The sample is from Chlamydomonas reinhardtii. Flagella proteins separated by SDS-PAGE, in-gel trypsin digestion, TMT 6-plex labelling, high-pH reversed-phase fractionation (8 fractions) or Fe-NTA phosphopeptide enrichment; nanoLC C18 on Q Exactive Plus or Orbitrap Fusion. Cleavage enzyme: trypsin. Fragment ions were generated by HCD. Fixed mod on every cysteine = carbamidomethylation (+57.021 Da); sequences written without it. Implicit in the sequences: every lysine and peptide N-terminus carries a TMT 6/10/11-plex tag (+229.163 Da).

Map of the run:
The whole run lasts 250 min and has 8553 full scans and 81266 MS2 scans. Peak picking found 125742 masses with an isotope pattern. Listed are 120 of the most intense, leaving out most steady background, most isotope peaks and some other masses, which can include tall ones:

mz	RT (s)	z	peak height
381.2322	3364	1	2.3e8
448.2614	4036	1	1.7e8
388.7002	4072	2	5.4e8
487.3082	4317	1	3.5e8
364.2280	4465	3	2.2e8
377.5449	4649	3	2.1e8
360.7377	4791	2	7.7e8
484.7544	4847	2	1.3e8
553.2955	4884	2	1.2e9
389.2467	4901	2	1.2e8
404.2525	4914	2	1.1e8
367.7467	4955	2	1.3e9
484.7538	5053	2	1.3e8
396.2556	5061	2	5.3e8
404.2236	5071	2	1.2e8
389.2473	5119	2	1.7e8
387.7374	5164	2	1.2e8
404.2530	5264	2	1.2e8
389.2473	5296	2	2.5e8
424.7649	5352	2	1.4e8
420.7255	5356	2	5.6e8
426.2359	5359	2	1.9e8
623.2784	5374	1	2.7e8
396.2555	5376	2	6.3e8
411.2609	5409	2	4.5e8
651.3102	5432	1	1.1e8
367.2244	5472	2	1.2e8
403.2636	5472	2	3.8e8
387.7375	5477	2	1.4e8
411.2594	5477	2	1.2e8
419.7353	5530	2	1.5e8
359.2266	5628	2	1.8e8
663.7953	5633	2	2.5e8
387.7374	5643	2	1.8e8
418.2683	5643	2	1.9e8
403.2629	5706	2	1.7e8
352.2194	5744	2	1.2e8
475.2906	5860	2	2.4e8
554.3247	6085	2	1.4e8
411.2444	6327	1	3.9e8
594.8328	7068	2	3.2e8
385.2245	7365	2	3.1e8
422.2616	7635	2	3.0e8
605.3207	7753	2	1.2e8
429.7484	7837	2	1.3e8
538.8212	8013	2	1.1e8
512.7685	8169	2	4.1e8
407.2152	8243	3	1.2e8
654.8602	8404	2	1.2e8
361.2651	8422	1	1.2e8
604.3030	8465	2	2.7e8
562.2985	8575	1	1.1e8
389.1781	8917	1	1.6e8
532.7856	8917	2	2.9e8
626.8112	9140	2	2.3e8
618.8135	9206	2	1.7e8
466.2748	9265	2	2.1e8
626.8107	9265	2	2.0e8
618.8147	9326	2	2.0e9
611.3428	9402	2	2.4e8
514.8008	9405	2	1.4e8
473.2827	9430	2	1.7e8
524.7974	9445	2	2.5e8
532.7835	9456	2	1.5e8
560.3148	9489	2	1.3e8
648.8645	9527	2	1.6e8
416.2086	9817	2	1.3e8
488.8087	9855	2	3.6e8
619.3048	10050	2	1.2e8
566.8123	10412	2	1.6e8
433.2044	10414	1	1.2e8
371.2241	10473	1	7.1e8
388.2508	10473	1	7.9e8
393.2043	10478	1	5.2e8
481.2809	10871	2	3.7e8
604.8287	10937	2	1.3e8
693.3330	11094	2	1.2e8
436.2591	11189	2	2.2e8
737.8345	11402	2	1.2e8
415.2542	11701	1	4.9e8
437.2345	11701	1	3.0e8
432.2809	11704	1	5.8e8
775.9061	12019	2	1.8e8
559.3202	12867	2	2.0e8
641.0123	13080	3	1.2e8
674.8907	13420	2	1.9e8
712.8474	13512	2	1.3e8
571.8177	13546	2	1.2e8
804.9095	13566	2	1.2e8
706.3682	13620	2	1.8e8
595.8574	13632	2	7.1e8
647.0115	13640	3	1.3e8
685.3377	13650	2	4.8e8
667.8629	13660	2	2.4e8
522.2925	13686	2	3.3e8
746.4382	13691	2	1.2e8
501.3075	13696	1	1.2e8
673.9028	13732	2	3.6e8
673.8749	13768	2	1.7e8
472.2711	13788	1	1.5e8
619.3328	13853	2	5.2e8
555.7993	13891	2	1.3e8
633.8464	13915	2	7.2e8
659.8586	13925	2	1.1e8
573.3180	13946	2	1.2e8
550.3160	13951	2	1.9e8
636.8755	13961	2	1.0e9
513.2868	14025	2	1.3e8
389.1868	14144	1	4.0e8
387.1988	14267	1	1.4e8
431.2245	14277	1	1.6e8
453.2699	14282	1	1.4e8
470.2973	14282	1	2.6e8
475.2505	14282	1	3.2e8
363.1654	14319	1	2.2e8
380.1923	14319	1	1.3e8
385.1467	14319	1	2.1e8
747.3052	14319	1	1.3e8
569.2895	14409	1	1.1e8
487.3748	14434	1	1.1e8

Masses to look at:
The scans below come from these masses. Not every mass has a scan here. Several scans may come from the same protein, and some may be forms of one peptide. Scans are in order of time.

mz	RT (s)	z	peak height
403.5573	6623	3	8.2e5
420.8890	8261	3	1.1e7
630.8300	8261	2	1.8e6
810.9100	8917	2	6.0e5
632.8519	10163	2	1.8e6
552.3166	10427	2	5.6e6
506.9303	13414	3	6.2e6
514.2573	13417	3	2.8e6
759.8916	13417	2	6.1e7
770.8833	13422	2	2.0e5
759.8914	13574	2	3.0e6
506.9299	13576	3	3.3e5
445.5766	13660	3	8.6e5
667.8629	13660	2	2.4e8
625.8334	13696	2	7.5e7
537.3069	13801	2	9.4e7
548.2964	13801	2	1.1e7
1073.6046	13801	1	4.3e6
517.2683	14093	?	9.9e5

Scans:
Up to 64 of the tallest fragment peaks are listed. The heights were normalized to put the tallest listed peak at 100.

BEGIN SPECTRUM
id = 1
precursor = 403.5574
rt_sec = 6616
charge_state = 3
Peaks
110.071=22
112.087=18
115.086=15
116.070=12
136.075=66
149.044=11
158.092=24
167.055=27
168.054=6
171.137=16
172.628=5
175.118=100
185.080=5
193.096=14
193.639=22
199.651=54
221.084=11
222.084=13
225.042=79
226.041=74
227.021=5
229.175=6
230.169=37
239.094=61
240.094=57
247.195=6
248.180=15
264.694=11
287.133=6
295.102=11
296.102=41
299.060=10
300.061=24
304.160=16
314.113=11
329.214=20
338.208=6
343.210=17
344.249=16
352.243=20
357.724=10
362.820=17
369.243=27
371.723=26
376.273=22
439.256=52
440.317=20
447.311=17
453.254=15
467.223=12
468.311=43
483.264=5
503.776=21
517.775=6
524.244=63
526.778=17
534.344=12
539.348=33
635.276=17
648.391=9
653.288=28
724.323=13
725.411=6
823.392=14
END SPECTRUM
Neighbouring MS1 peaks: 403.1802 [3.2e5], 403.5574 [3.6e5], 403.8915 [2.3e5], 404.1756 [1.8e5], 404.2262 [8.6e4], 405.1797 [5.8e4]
Fragment ions:
- y1, 175.118
- immonium Y, 136.075
- y4, 524.244
- b2-NH3, 468.311
- cleaved tag, 230.169
- b3-NH3, 539.348
- y5, 653.288
- b5++, 371.723
- y1-NH3, 158.092
- b1++, 193.639
- immonium R-NH3, 112.087
- y5-H2O, 635.276
- b4++, 343.210
- y2, 304.160
- b6++, 453.254
- y7, 823.392
- y6, 724.323
- y3, 467.223
- b5-NH3, 725.411
- b7++, 517.775
- y2-NH3, 287.133
Candidate peptides:
* RVAEGYER (prob. 0.99)

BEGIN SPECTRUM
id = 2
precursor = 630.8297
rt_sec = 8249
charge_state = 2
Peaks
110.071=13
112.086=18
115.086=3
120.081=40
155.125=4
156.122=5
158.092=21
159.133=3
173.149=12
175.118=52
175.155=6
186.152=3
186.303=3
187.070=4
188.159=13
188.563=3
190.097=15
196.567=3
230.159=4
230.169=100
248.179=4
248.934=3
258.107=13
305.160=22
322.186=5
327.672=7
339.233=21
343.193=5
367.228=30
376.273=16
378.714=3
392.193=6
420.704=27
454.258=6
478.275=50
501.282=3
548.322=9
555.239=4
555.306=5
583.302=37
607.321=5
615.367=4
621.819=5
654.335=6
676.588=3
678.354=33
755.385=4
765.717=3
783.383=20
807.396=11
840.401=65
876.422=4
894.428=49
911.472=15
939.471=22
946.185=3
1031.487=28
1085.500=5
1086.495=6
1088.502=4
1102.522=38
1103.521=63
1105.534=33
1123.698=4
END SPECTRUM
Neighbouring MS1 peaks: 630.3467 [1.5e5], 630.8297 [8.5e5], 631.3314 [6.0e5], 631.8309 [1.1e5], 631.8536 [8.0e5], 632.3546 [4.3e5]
Fragment ions:
- cleaved tag, 230.169
- b6, 840.401
- y1, 175.118
- y4, 478.275
- y8, 894.428
- immonium F, 120.081
- b3, 583.302
- y6, 678.354
- b1, 367.228
- b6++, 420.704
- b7, 939.471
- y2-NH3, 305.160
- a1, 339.233
- y1-NH3, 158.092
- b5, 783.383
- immonium R-NH3, 112.086
- a7, 911.472
- immonium H, 110.071
- int(AEG), 258.107
- y7, 807.396
- b4++, 327.672
- b2, 454.258
- b4, 654.335
- b5++, 392.193
- y2, 322.186
- p-H2O++, 621.819
- a3, 555.306
- y5, 607.321
- y8-H2O, 876.422
- int(EG), 187.070
- a5, 755.385
Candidate peptides:
* HSEAEGVFR (prob. 0.99)

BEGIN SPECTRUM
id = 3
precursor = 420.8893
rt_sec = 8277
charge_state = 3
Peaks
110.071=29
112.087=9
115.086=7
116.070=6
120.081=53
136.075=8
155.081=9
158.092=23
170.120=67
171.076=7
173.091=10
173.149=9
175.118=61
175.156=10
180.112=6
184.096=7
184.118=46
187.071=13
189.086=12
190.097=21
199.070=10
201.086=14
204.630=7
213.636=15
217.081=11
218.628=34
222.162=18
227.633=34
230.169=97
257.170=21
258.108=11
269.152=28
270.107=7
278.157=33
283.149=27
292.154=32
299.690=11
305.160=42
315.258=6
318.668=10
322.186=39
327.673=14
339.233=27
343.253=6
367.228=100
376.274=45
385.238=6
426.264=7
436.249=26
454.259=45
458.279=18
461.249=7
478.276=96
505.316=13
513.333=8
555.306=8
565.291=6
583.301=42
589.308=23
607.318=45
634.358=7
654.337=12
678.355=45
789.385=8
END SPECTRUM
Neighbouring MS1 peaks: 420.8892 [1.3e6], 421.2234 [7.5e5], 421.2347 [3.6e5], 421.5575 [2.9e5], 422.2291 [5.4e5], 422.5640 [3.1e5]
Same neutral mass as scan 2, in a different charge state and at about the same time. Recurring here: that scan's b3, b4, b4++, y1, y2, y4, y5 and y6.
Fragment ions:
- b1, 367.228
- cleaved tag, 230.169
- y4, 478.276
- y1, 175.118
- immonium F, 120.081
- b1++, 184.118
- b2, 454.259
- y5, 607.318
- y6, 678.355
- y2-NH3, 305.160
- b3, 583.301
- y2, 322.186
- b2-H2O++, 218.628
- b2++, 227.633
- b3++, 292.154
- immonium H, 110.071
- a1, 339.233
- b3-H2O++, 283.149
- b2-H2O, 436.249
- y1-NH3, 158.092
- y5-H2O, 589.308
- b4++, 327.673
- int(EA), 201.086
- int(EG), 187.071
- b4, 654.337
- int(SE-CO), 189.086
- int(SE), 217.081
- int(AEG), 258.108
- int(EA-CO), 173.091
- b4-H2O++, 318.668
- int(SE-H2O), 199.070
- immonium R-NH3, 112.087
- a3, 555.306
- y7-H2O, 789.385
- y4-NH3, 461.249
- a2, 426.264
- b3-H2O, 565.291
Candidate peptides:
* HSEAEGVFR (prob. 0.99)

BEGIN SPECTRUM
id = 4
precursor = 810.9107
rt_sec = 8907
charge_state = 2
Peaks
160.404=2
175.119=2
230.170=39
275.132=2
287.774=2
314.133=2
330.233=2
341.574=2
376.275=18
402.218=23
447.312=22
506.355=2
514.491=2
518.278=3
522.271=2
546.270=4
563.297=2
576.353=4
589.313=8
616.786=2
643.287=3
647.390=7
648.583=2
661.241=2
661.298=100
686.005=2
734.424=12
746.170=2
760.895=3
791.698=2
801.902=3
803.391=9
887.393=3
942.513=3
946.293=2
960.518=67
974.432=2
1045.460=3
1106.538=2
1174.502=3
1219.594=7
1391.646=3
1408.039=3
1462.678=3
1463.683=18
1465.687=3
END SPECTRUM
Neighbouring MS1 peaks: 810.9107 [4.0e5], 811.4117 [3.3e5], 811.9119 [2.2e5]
Fragment ions:
- b5, 661.298
- y7, 960.518
- cleaved tag, 230.170
- b2, 402.218
- y2, 447.312
- y1, 376.275
- y5, 734.424
- y10, 1219.594
- y4, 647.390
- b4, 546.270
- y3, 576.353
- p-H2O++, 801.902
- b7, 887.393
- y7-H2O, 942.513
- a4, 518.278
- b9, 1045.460
- b5-H2O, 643.287
- b10, 1174.502
- b8, 974.432
- int(PES), 314.133
Candidate peptides:
* GDGSDPESAEAK (prob. 0.99)

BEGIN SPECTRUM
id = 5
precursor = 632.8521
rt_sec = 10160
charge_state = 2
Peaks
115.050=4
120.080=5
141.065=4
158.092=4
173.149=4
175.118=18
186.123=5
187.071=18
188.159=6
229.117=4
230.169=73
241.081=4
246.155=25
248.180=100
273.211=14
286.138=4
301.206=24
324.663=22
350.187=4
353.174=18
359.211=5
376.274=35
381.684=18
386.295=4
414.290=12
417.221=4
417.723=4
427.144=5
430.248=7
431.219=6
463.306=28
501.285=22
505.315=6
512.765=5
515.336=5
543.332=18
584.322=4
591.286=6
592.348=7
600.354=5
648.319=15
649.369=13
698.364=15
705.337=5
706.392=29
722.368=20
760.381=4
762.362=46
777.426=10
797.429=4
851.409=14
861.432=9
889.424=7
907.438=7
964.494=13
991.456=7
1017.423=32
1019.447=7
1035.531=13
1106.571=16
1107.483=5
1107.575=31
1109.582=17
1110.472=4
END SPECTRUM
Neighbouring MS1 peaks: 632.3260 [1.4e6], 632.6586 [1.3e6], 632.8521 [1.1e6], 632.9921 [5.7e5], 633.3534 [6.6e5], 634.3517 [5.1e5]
Fragment ions:
- cleaved tag, 230.169
- y1, 376.274
- b1, 301.206
- y4, 722.368
- y4-NH3++, 353.174
- b3, 543.332
- y3-NH3, 648.319
- y5, 851.409
- a1, 273.211
- y6, 964.494
- b2, 414.290
- b6, 889.424
- y2, 505.315
- y4-NH3, 705.337
- a3, 515.336
- b4, 600.354
- a2, 386.295
- b5, 760.381
Candidate peptides:
* ALEGCEK (prob. 0.99)
Likely interfering peptide: EAAM[+15.9949]GGVEGAAGGESK [z=3] - b2 430.248, y2 463.306, b3 501.285, y3 592.348, y4 649.369, y5 706.392, b6 762.362, y6 777.426, b7 861.432

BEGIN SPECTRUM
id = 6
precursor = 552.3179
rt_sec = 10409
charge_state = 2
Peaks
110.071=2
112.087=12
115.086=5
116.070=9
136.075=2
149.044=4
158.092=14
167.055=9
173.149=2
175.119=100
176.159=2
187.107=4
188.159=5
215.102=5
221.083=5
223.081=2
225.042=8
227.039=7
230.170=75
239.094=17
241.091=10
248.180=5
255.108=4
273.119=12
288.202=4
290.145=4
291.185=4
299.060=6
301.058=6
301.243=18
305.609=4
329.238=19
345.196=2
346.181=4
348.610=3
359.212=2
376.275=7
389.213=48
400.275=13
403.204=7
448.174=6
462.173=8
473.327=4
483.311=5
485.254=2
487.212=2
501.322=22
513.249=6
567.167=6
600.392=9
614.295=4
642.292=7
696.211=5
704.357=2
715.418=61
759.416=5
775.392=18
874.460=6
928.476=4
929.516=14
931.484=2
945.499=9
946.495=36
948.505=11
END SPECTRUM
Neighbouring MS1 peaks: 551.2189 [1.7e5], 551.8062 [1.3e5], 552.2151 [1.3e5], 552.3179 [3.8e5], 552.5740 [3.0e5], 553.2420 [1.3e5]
Fragment ions:
- y1, 175.119
- cleaved tag, 230.170
- b5, 715.418
- y3, 389.213
- b3, 501.322
- b1, 329.238
- y7, 775.392
- a1, 301.243
- b7, 929.516
- y1-NH3, 158.092
- b2, 400.275
- y2-NH3, 273.119
- immonium R-NH3, 112.087
- b4, 600.392
- b3-H2O, 483.311
- int(VD), 215.102
- int(VD-CO), 187.107
- y2, 290.145
- a3, 473.327
- y4-NH3, 487.212
- y6, 704.357
Candidate peptides:
* VATVDVDR (prob. 0.99)

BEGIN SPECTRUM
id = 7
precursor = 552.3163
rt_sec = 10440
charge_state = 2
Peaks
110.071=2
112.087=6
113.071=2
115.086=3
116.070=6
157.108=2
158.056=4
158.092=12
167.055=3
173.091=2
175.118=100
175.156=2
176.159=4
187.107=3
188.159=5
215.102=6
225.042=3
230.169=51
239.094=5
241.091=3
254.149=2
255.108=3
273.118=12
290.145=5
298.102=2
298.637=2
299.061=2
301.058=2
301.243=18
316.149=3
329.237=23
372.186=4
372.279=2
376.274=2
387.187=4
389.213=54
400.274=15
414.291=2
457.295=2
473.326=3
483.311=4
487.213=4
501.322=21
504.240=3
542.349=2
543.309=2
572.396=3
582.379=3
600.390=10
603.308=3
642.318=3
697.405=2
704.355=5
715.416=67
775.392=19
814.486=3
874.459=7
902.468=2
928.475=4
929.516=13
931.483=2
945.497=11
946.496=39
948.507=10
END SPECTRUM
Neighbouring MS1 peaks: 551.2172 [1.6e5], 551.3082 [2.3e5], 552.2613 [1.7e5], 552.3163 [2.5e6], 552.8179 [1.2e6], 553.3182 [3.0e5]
The same precursor as scan 6. Shared peaks include that scan's b4, b5, b7, y1, y2, y3, y6 and y7.
Fragment ions:
- y1, 175.118
- b5, 715.416
- y3, 389.213
- cleaved tag, 230.169
- b1, 329.237
- b3, 501.322
- y7, 775.392
- a1, 301.243
- b2, 400.274
- b7, 929.516
- y2-NH3, 273.118
- y1-NH3, 158.092
- b4, 600.390
- immonium R-NH3, 112.087
- int(VD), 215.102
- y2, 290.145
- y6, 704.355
- int(ATVD), 387.187
- b3-H2O, 483.311
- y4-NH3, 487.213
- y3-NH3, 372.186
- b6, 814.486
- a4, 572.396
- int(TVD), 316.149
- int(VD-CO), 187.107
- b4-H2O, 582.379
- a3, 473.326
- y4, 504.240
- y5, 603.308
- p-H2O++, 543.309
- int(AT), 173.091
- a2, 372.279
- y1-H2O, 157.108
- b5-H2O, 697.405
Candidate peptides:
* VATVDVDR (prob. 0.99)

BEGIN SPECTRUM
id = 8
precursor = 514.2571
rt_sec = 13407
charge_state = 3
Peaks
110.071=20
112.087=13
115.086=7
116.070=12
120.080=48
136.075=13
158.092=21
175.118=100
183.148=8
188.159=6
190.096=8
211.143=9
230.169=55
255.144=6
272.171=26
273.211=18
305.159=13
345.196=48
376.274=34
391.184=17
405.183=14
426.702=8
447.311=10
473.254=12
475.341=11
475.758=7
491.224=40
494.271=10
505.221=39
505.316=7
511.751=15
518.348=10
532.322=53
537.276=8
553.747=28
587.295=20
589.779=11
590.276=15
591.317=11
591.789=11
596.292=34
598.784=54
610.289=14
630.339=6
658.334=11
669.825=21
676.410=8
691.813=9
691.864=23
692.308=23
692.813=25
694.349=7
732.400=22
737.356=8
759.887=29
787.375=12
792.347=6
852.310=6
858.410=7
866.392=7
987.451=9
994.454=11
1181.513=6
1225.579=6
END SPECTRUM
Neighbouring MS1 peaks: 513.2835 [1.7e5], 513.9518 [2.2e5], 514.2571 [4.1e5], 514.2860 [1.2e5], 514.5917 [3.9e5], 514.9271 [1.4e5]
Fragment ions:
- y1, 175.118
- cleaved tag, 230.169
- y10++, 598.784
- y4, 532.322
- b1, 345.196
- immonium F, 120.080
- y1-NH3, 158.092
- b3, 587.295
- y10-NH3++, 590.276
- y2-NH3, 305.159
- immonium R-NH3, 112.087
- b5, 787.375
- b2, 473.254
- y10-H2O++, 589.779
- b4, 658.334
- y6-NH3, 737.356
- b6, 858.410
- y7-NH3, 866.392
- a4, 630.339
Candidate peptides:
* DQNAEAEPLFR with a sodium ion in place of a proton (+21.982 Da); the site is not settled (prob. 0.90)

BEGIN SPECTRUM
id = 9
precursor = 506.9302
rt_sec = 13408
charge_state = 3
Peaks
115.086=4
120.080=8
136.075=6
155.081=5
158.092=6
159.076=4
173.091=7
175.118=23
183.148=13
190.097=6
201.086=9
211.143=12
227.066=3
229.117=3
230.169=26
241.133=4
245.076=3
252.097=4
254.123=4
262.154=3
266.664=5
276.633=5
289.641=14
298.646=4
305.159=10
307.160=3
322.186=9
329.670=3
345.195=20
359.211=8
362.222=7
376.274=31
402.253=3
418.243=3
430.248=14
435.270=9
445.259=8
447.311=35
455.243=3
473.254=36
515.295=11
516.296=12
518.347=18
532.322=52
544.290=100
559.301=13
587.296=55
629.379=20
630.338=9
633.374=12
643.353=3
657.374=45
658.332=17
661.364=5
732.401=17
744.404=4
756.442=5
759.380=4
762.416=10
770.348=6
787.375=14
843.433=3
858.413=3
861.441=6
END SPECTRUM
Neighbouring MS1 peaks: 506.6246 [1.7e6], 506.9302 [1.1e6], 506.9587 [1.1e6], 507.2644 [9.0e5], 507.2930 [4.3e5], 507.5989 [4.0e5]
Against scan 8, this peptide measures about 21.98 Da lighter. The peaks in common include scan 8's b1, b2, b3, b4, b5, b6, y1 and y4.
Fragment ions:
- b3, 587.296
- y4, 532.322
- b2, 473.254
- cleaved tag, 230.169
- y1, 175.118
- b1, 345.195
- b4, 658.332
- y6, 732.401
- b5, 787.375
- int(PL-CO), 183.148
- a3, 559.301
- int(PL), 211.143
- y4-NH3, 515.295
- y2-NH3, 305.159
- int(AE), 201.086
- a4, 630.338
- y3, 435.270
- y2, 322.186
- immonium F, 120.080
- a2, 445.259
- int(AE-CO), 173.091
- y7, 861.441
- y1-NH3, 158.092
- b5-NH3, 770.348
- y5, 661.364
- y4++, 266.664
- a5, 759.380
- y5-H2O, 643.353
- b2-H2O, 455.243
- y7-H2O, 843.433
- y3-NH3, 418.243
- b6, 858.413
Candidate peptides:
* DQNAEAEPLFR (prob. 0.99)
Likely interfering peptide: EANIVEDAAK [z=3] - y1 376.274, b2 430.248, y2 447.311, y3 518.347, b3 544.290, y4 633.374, b4 657.374, b5 756.442, y5 762.416

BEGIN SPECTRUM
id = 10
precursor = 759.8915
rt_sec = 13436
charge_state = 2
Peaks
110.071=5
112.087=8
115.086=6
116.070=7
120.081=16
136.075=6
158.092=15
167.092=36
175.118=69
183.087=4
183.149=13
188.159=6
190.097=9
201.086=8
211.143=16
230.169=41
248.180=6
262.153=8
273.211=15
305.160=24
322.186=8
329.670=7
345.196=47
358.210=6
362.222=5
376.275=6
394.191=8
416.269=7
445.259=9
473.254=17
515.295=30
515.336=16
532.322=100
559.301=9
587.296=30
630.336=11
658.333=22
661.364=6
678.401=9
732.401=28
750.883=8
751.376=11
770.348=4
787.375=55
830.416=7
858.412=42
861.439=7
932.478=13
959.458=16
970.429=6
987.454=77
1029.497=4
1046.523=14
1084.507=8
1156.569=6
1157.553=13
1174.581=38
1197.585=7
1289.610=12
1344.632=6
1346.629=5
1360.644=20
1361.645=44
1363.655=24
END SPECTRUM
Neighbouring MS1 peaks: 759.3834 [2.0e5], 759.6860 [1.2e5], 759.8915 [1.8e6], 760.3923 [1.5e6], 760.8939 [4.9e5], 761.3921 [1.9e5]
Same neutral mass as scan 9, at another charge and at about the same time. Shared peaks include scan 9's b5, b6, y1, y2, y4, y5, y6 and y7.
Fragment ions:
- y4, 532.322
- b7, 987.454
- y1, 175.118
- b5, 787.375
- b1, 345.196
- b6, 858.412
- cleaved tag, 230.169
- y10, 1174.581
- y4-NH3, 515.295
- b3, 587.296
- y6, 732.401
- y2-NH3, 305.160
- b4, 658.333
- b2, 473.254
- a7, 959.458
- immonium F, 120.081
- int(PL), 211.143
- y1-NH3, 158.092
- y9, 1046.523
- y10-NH3, 1157.553
- y8, 932.478
- int(PL-CO), 183.149
- p-NH3++, 751.376
- a4, 630.336
- a3, 559.301
- a2, 445.259
- b8, 1084.507
- int(AE), 201.086
- y2, 322.186
- immonium R-NH3, 112.087
- p-H2O++, 750.883
- y7, 861.439
- a6, 830.416
- b9, 1197.585
- int(PLF), 358.210
- b7-NH3, 970.429
- y10-H2O, 1156.569
- y5, 661.364
- y9-NH3, 1029.497
- b5-NH3, 770.348
Candidate peptides:
* DQNAEAEPLFR (prob. 0.99)

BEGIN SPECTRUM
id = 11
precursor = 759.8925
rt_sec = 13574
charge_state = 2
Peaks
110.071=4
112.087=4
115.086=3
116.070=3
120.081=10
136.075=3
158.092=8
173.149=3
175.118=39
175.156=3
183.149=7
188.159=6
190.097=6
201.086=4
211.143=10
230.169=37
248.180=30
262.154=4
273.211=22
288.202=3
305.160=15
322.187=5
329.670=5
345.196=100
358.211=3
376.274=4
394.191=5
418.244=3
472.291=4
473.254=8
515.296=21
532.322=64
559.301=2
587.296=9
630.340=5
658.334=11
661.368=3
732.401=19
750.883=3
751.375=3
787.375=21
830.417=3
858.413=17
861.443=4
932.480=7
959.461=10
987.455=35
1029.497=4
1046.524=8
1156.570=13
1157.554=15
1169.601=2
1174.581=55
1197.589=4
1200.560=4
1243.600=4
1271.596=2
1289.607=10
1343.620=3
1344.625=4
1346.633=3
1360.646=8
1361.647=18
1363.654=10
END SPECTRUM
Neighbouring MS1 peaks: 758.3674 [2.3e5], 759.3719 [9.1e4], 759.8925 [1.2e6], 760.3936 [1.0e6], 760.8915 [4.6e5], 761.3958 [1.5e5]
The same neutral mass as scan 9, in a different charge state, but 3 min later. Shared peaks include scan 9's b5, b6, y1, y2, y4, y5, y6 and y7.
Fragment ions:
- b1, 345.196
- y4, 532.322
- y10, 1174.581
- y1, 175.118
- cleaved tag, 230.169
- b7, 987.455
- b5, 787.375
- y4-NH3, 515.296
- y6, 732.401
- b6, 858.413
- y2-NH3, 305.160
- y10-NH3, 1157.554
- y10-H2O, 1156.570
- b4, 658.334
- a7, 959.461
- immonium F, 120.081
- int(PL), 211.143
- b3, 587.296
- b2, 473.254
- y9, 1046.524
- y1-NH3, 158.092
- int(PL-CO), 183.149
- y8, 932.480
- y2, 322.187
- a4, 630.340
- b9, 1197.589
- y9-NH3, 1029.497
- int(AE), 201.086
- immonium R-NH3, 112.087
- y7, 861.443
- p-NH3++, 751.375
- a6, 830.417
- y3-NH3, 418.244
- int(PLF), 358.211
- p-H2O++, 750.883
- y5, 661.368
- a3, 559.301
- a9, 1169.601
Candidate peptides:
* DQNAEAEPLFR (prob. 0.99)

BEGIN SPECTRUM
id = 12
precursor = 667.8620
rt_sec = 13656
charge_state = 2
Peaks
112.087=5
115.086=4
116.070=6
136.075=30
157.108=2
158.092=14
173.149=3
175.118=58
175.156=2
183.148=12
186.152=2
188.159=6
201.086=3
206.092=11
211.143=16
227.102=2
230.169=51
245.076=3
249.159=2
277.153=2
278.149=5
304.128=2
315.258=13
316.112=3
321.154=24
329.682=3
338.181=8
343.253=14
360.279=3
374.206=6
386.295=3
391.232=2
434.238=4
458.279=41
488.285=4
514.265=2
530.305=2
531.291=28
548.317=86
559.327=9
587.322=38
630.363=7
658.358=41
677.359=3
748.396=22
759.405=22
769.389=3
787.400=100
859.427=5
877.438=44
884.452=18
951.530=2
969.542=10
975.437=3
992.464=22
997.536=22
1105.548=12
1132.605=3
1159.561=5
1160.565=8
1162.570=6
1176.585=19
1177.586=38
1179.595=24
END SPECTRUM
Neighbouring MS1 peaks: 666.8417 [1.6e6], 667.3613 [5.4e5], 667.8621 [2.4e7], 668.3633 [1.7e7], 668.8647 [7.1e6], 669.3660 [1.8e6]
Fragment ions:
- b5, 787.400
- y4, 548.317
- y1, 175.118
- cleaved tag, 230.169
- y7, 877.438
- b4, 658.358
- b2, 458.279
- b3, 587.322
- immonium Y, 136.075
- y4-NH3, 531.291
- y2-NH3, 321.154
- y8, 992.464
- y6, 748.396
- a5, 759.405
- b7, 997.536
- b6, 884.452
- int(PL), 211.143
- b1, 343.253
- y1-NH3, 158.092
- a1, 315.258
- int(PL-CO), 183.148
- a7, 969.542
- a3, 559.327
- y2, 338.181
- a4, 630.363
- int(PLY), 374.206
- y7-H2O, 859.427
- immonium R-NH3, 112.087
- y3-NH3, 434.238
- y5, 677.359
- y8-NH3, 975.437
- int(DE), 245.076
- int(DEA), 316.112
- int(EA), 201.086
- b5-H2O, 769.389
- y1-H2O, 157.108
- int(EP), 227.102
- int(LY-CO), 249.159
- int(LY), 277.153
- y4-H2O, 530.305
Candidate peptides:
* LDEAEPLYR (prob. 0.99)

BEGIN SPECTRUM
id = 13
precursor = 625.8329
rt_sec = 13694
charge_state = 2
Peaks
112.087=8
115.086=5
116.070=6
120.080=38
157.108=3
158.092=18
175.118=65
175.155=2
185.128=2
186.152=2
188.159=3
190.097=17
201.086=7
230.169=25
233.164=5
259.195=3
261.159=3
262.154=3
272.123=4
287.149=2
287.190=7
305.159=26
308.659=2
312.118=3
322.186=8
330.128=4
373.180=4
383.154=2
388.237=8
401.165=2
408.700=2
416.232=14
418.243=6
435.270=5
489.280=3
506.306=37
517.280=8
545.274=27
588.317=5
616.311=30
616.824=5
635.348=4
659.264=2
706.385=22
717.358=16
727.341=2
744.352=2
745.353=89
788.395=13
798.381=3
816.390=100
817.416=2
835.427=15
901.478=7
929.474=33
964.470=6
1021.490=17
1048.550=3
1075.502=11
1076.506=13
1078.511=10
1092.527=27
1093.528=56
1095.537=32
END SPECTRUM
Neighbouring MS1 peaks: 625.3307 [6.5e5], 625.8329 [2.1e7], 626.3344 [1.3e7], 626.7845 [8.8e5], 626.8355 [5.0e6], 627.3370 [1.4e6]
Fragment ions:
- b6, 816.390
- b5, 745.353
- y1, 175.118
- immonium F, 120.080
- y4, 506.306
- b7, 929.474
- b4, 616.311
- b3, 545.274
- y2-NH3, 305.159
- cleaved tag, 230.169
- y6, 706.385
- y1-NH3, 158.092
- a5, 717.358
- y7, 835.427
- b2, 416.232
- a6, 788.395
- y2, 322.186
- a2, 388.237
- a3, 517.280
- immonium R-NH3, 112.087
- a7, 901.478
- int(EA), 201.086
- b1, 287.190
- y8, 964.470
- y3-NH3, 418.243
- int(LF-CO), 233.164
- a4, 588.317
- y3, 435.270
- p-H2O++, 616.824
- y5, 635.348
- int(AEA), 272.123
- int(EEA), 330.128
- a1, 259.195
- int(EEA-H2O), 312.118
- y1-H2O, 157.108
- int(LF), 261.159
- y4-NH3, 489.280
- b6-H2O, 798.381
- y7-H2O, 817.416
- b5-H2O, 727.341
- int(AL), 185.128
- int(EAEA), 401.165
Candidate peptides:
* GEEAEALFR (prob. 0.99)

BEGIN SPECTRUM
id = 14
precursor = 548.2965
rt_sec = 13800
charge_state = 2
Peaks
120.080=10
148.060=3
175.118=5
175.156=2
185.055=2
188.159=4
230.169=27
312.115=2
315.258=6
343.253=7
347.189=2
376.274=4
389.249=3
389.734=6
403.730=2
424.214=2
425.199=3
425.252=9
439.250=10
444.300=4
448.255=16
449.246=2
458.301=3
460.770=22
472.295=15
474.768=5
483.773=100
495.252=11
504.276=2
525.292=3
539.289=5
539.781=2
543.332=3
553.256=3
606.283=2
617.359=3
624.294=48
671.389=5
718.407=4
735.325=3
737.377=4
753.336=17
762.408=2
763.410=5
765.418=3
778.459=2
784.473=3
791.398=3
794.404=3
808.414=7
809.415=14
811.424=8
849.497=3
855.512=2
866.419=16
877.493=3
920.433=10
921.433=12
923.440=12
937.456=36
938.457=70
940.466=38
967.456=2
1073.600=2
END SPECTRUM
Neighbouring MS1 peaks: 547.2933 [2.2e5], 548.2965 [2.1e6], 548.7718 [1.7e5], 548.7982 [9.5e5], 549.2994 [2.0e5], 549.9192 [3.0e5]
Fragment ions:
- y6, 624.294
- cleaved tag, 230.169
- y7, 753.336
- b2, 472.295
- b1, 343.253
- a1, 315.258
- b4, 671.389
- p-H2O++, 539.289
- a2, 444.300
- b5, 784.473
- y7-H2O, 735.325
- y4, 425.199
- y5, 553.256
- b3, 543.332
- p-NH3++, 539.781
- y6-H2O, 606.283
- b6, 855.512
- y3, 312.115
Candidate peptides:
* LEAQLAAE plus a sodium ion in place of a proton (+21.982 Da), site not determined (prob. 0.90)

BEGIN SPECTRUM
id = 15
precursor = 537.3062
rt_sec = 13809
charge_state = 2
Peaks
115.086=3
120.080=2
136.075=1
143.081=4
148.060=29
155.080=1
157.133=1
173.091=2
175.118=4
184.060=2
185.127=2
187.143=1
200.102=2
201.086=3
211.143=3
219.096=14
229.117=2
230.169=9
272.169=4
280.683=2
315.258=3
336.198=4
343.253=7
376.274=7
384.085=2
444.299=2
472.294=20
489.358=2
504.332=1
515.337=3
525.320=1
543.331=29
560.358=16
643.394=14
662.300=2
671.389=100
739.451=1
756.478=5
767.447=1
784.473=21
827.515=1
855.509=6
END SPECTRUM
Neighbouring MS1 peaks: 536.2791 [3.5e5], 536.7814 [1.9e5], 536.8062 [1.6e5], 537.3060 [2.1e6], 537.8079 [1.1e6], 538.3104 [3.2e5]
Compared with scan 14, this peptide measures about 21.98 Da lighter. Shared peaks include that scan's b1, b2, b3, b4, b5 and b6.
Fragment ions:
- b4, 671.389
- b3, 543.331
- y1, 148.060
- b5, 784.473
- b2, 472.294
- y2, 219.096
- a4, 643.394
- cleaved tag, 230.169
- b1, 343.253
- b6, 855.509
- a5, 756.478
- int(AA), 143.081
- int(AA-CO), 115.086
- a3, 515.337
- y2-H2O, 201.086
- a1, 315.258
- int(LA), 185.127
- a2, 444.299
- int(AQ), 200.102
- int(LA-CO), 157.133
- b3-H2O, 525.320
- b5-NH3, 767.447
- a6, 827.515
Candidate peptides:
* LEAQLAAE (prob. 0.99)

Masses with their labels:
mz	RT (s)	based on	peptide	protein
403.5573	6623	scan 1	RVAEGYER	Uncharacterized protein (A0A2K3D212)
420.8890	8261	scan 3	HSEAEGVFR	Uncharacterized protein (A0A2K3D212)
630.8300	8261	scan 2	HSEAEGVFR	Uncharacterized protein (A0A2K3D212)
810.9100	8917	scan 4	GDGSDPESAEAK	EZY10
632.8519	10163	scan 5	ALEGCEK	Uncharacterized protein (A0A2K3D212)
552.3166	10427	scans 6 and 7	VATVDVDR	EZY10
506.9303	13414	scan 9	DQNAEAEPLFR	Uncharacterized protein (A0A2K3D212)
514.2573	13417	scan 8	DQNAEAEPLFR and a sodium ion in place of a proton (+21.982 Da), position not fixed by the fragments	Uncharacterized protein (A0A2K3D212)
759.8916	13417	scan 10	DQNAEAEPLFR	Uncharacterized protein (A0A2K3D212)
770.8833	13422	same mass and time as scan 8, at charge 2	DQNAEAEPLFR + a sodium ion in place of a proton (+21.982 Da) (site open)	Uncharacterized protein (A0A2K3D212)
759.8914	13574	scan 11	DQNAEAEPLFR	Uncharacterized protein (A0A2K3D212)
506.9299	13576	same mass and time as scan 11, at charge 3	DQNAEAEPLFR	Uncharacterized protein (A0A2K3D212)
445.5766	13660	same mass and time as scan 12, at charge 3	LDEAEPLYR	Uncharacterized protein (A0A2K3D212)
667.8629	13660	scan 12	LDEAEPLYR	Uncharacterized protein (A0A2K3D212)
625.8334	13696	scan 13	GEEAEALFR	Uncharacterized protein (A0A2K3D212)
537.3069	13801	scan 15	LEAQLAAE	Uncharacterized protein (A0A2K3D212)
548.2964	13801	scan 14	LEAQLAAE + a sodium ion in place of a proton (+21.982 Da) (site open)	Uncharacterized protein (A0A2K3D212)
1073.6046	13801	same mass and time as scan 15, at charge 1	LEAQLAAE	Uncharacterized protein (A0A2K3D212)
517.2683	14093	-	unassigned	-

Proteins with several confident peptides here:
- Scans 1, 2, 3, 5, 8, 9, 10, 11, 12, 13, 14 and 15: 7 peptides of Uncharacterized protein (CHLRE_12g495250v5, A0A2K3D212). These scans cover residues 396-404, 447-454, 480-488, 522-530, 574-580, 646-656 and 723-730 of its 730 residues.
- Scans 4, 6 and 7: 2 peptides of Adrenodoxin reductase (EZY10, A2PZC1). These scans cover residues 182-189 and 344-355 of its 504 residues.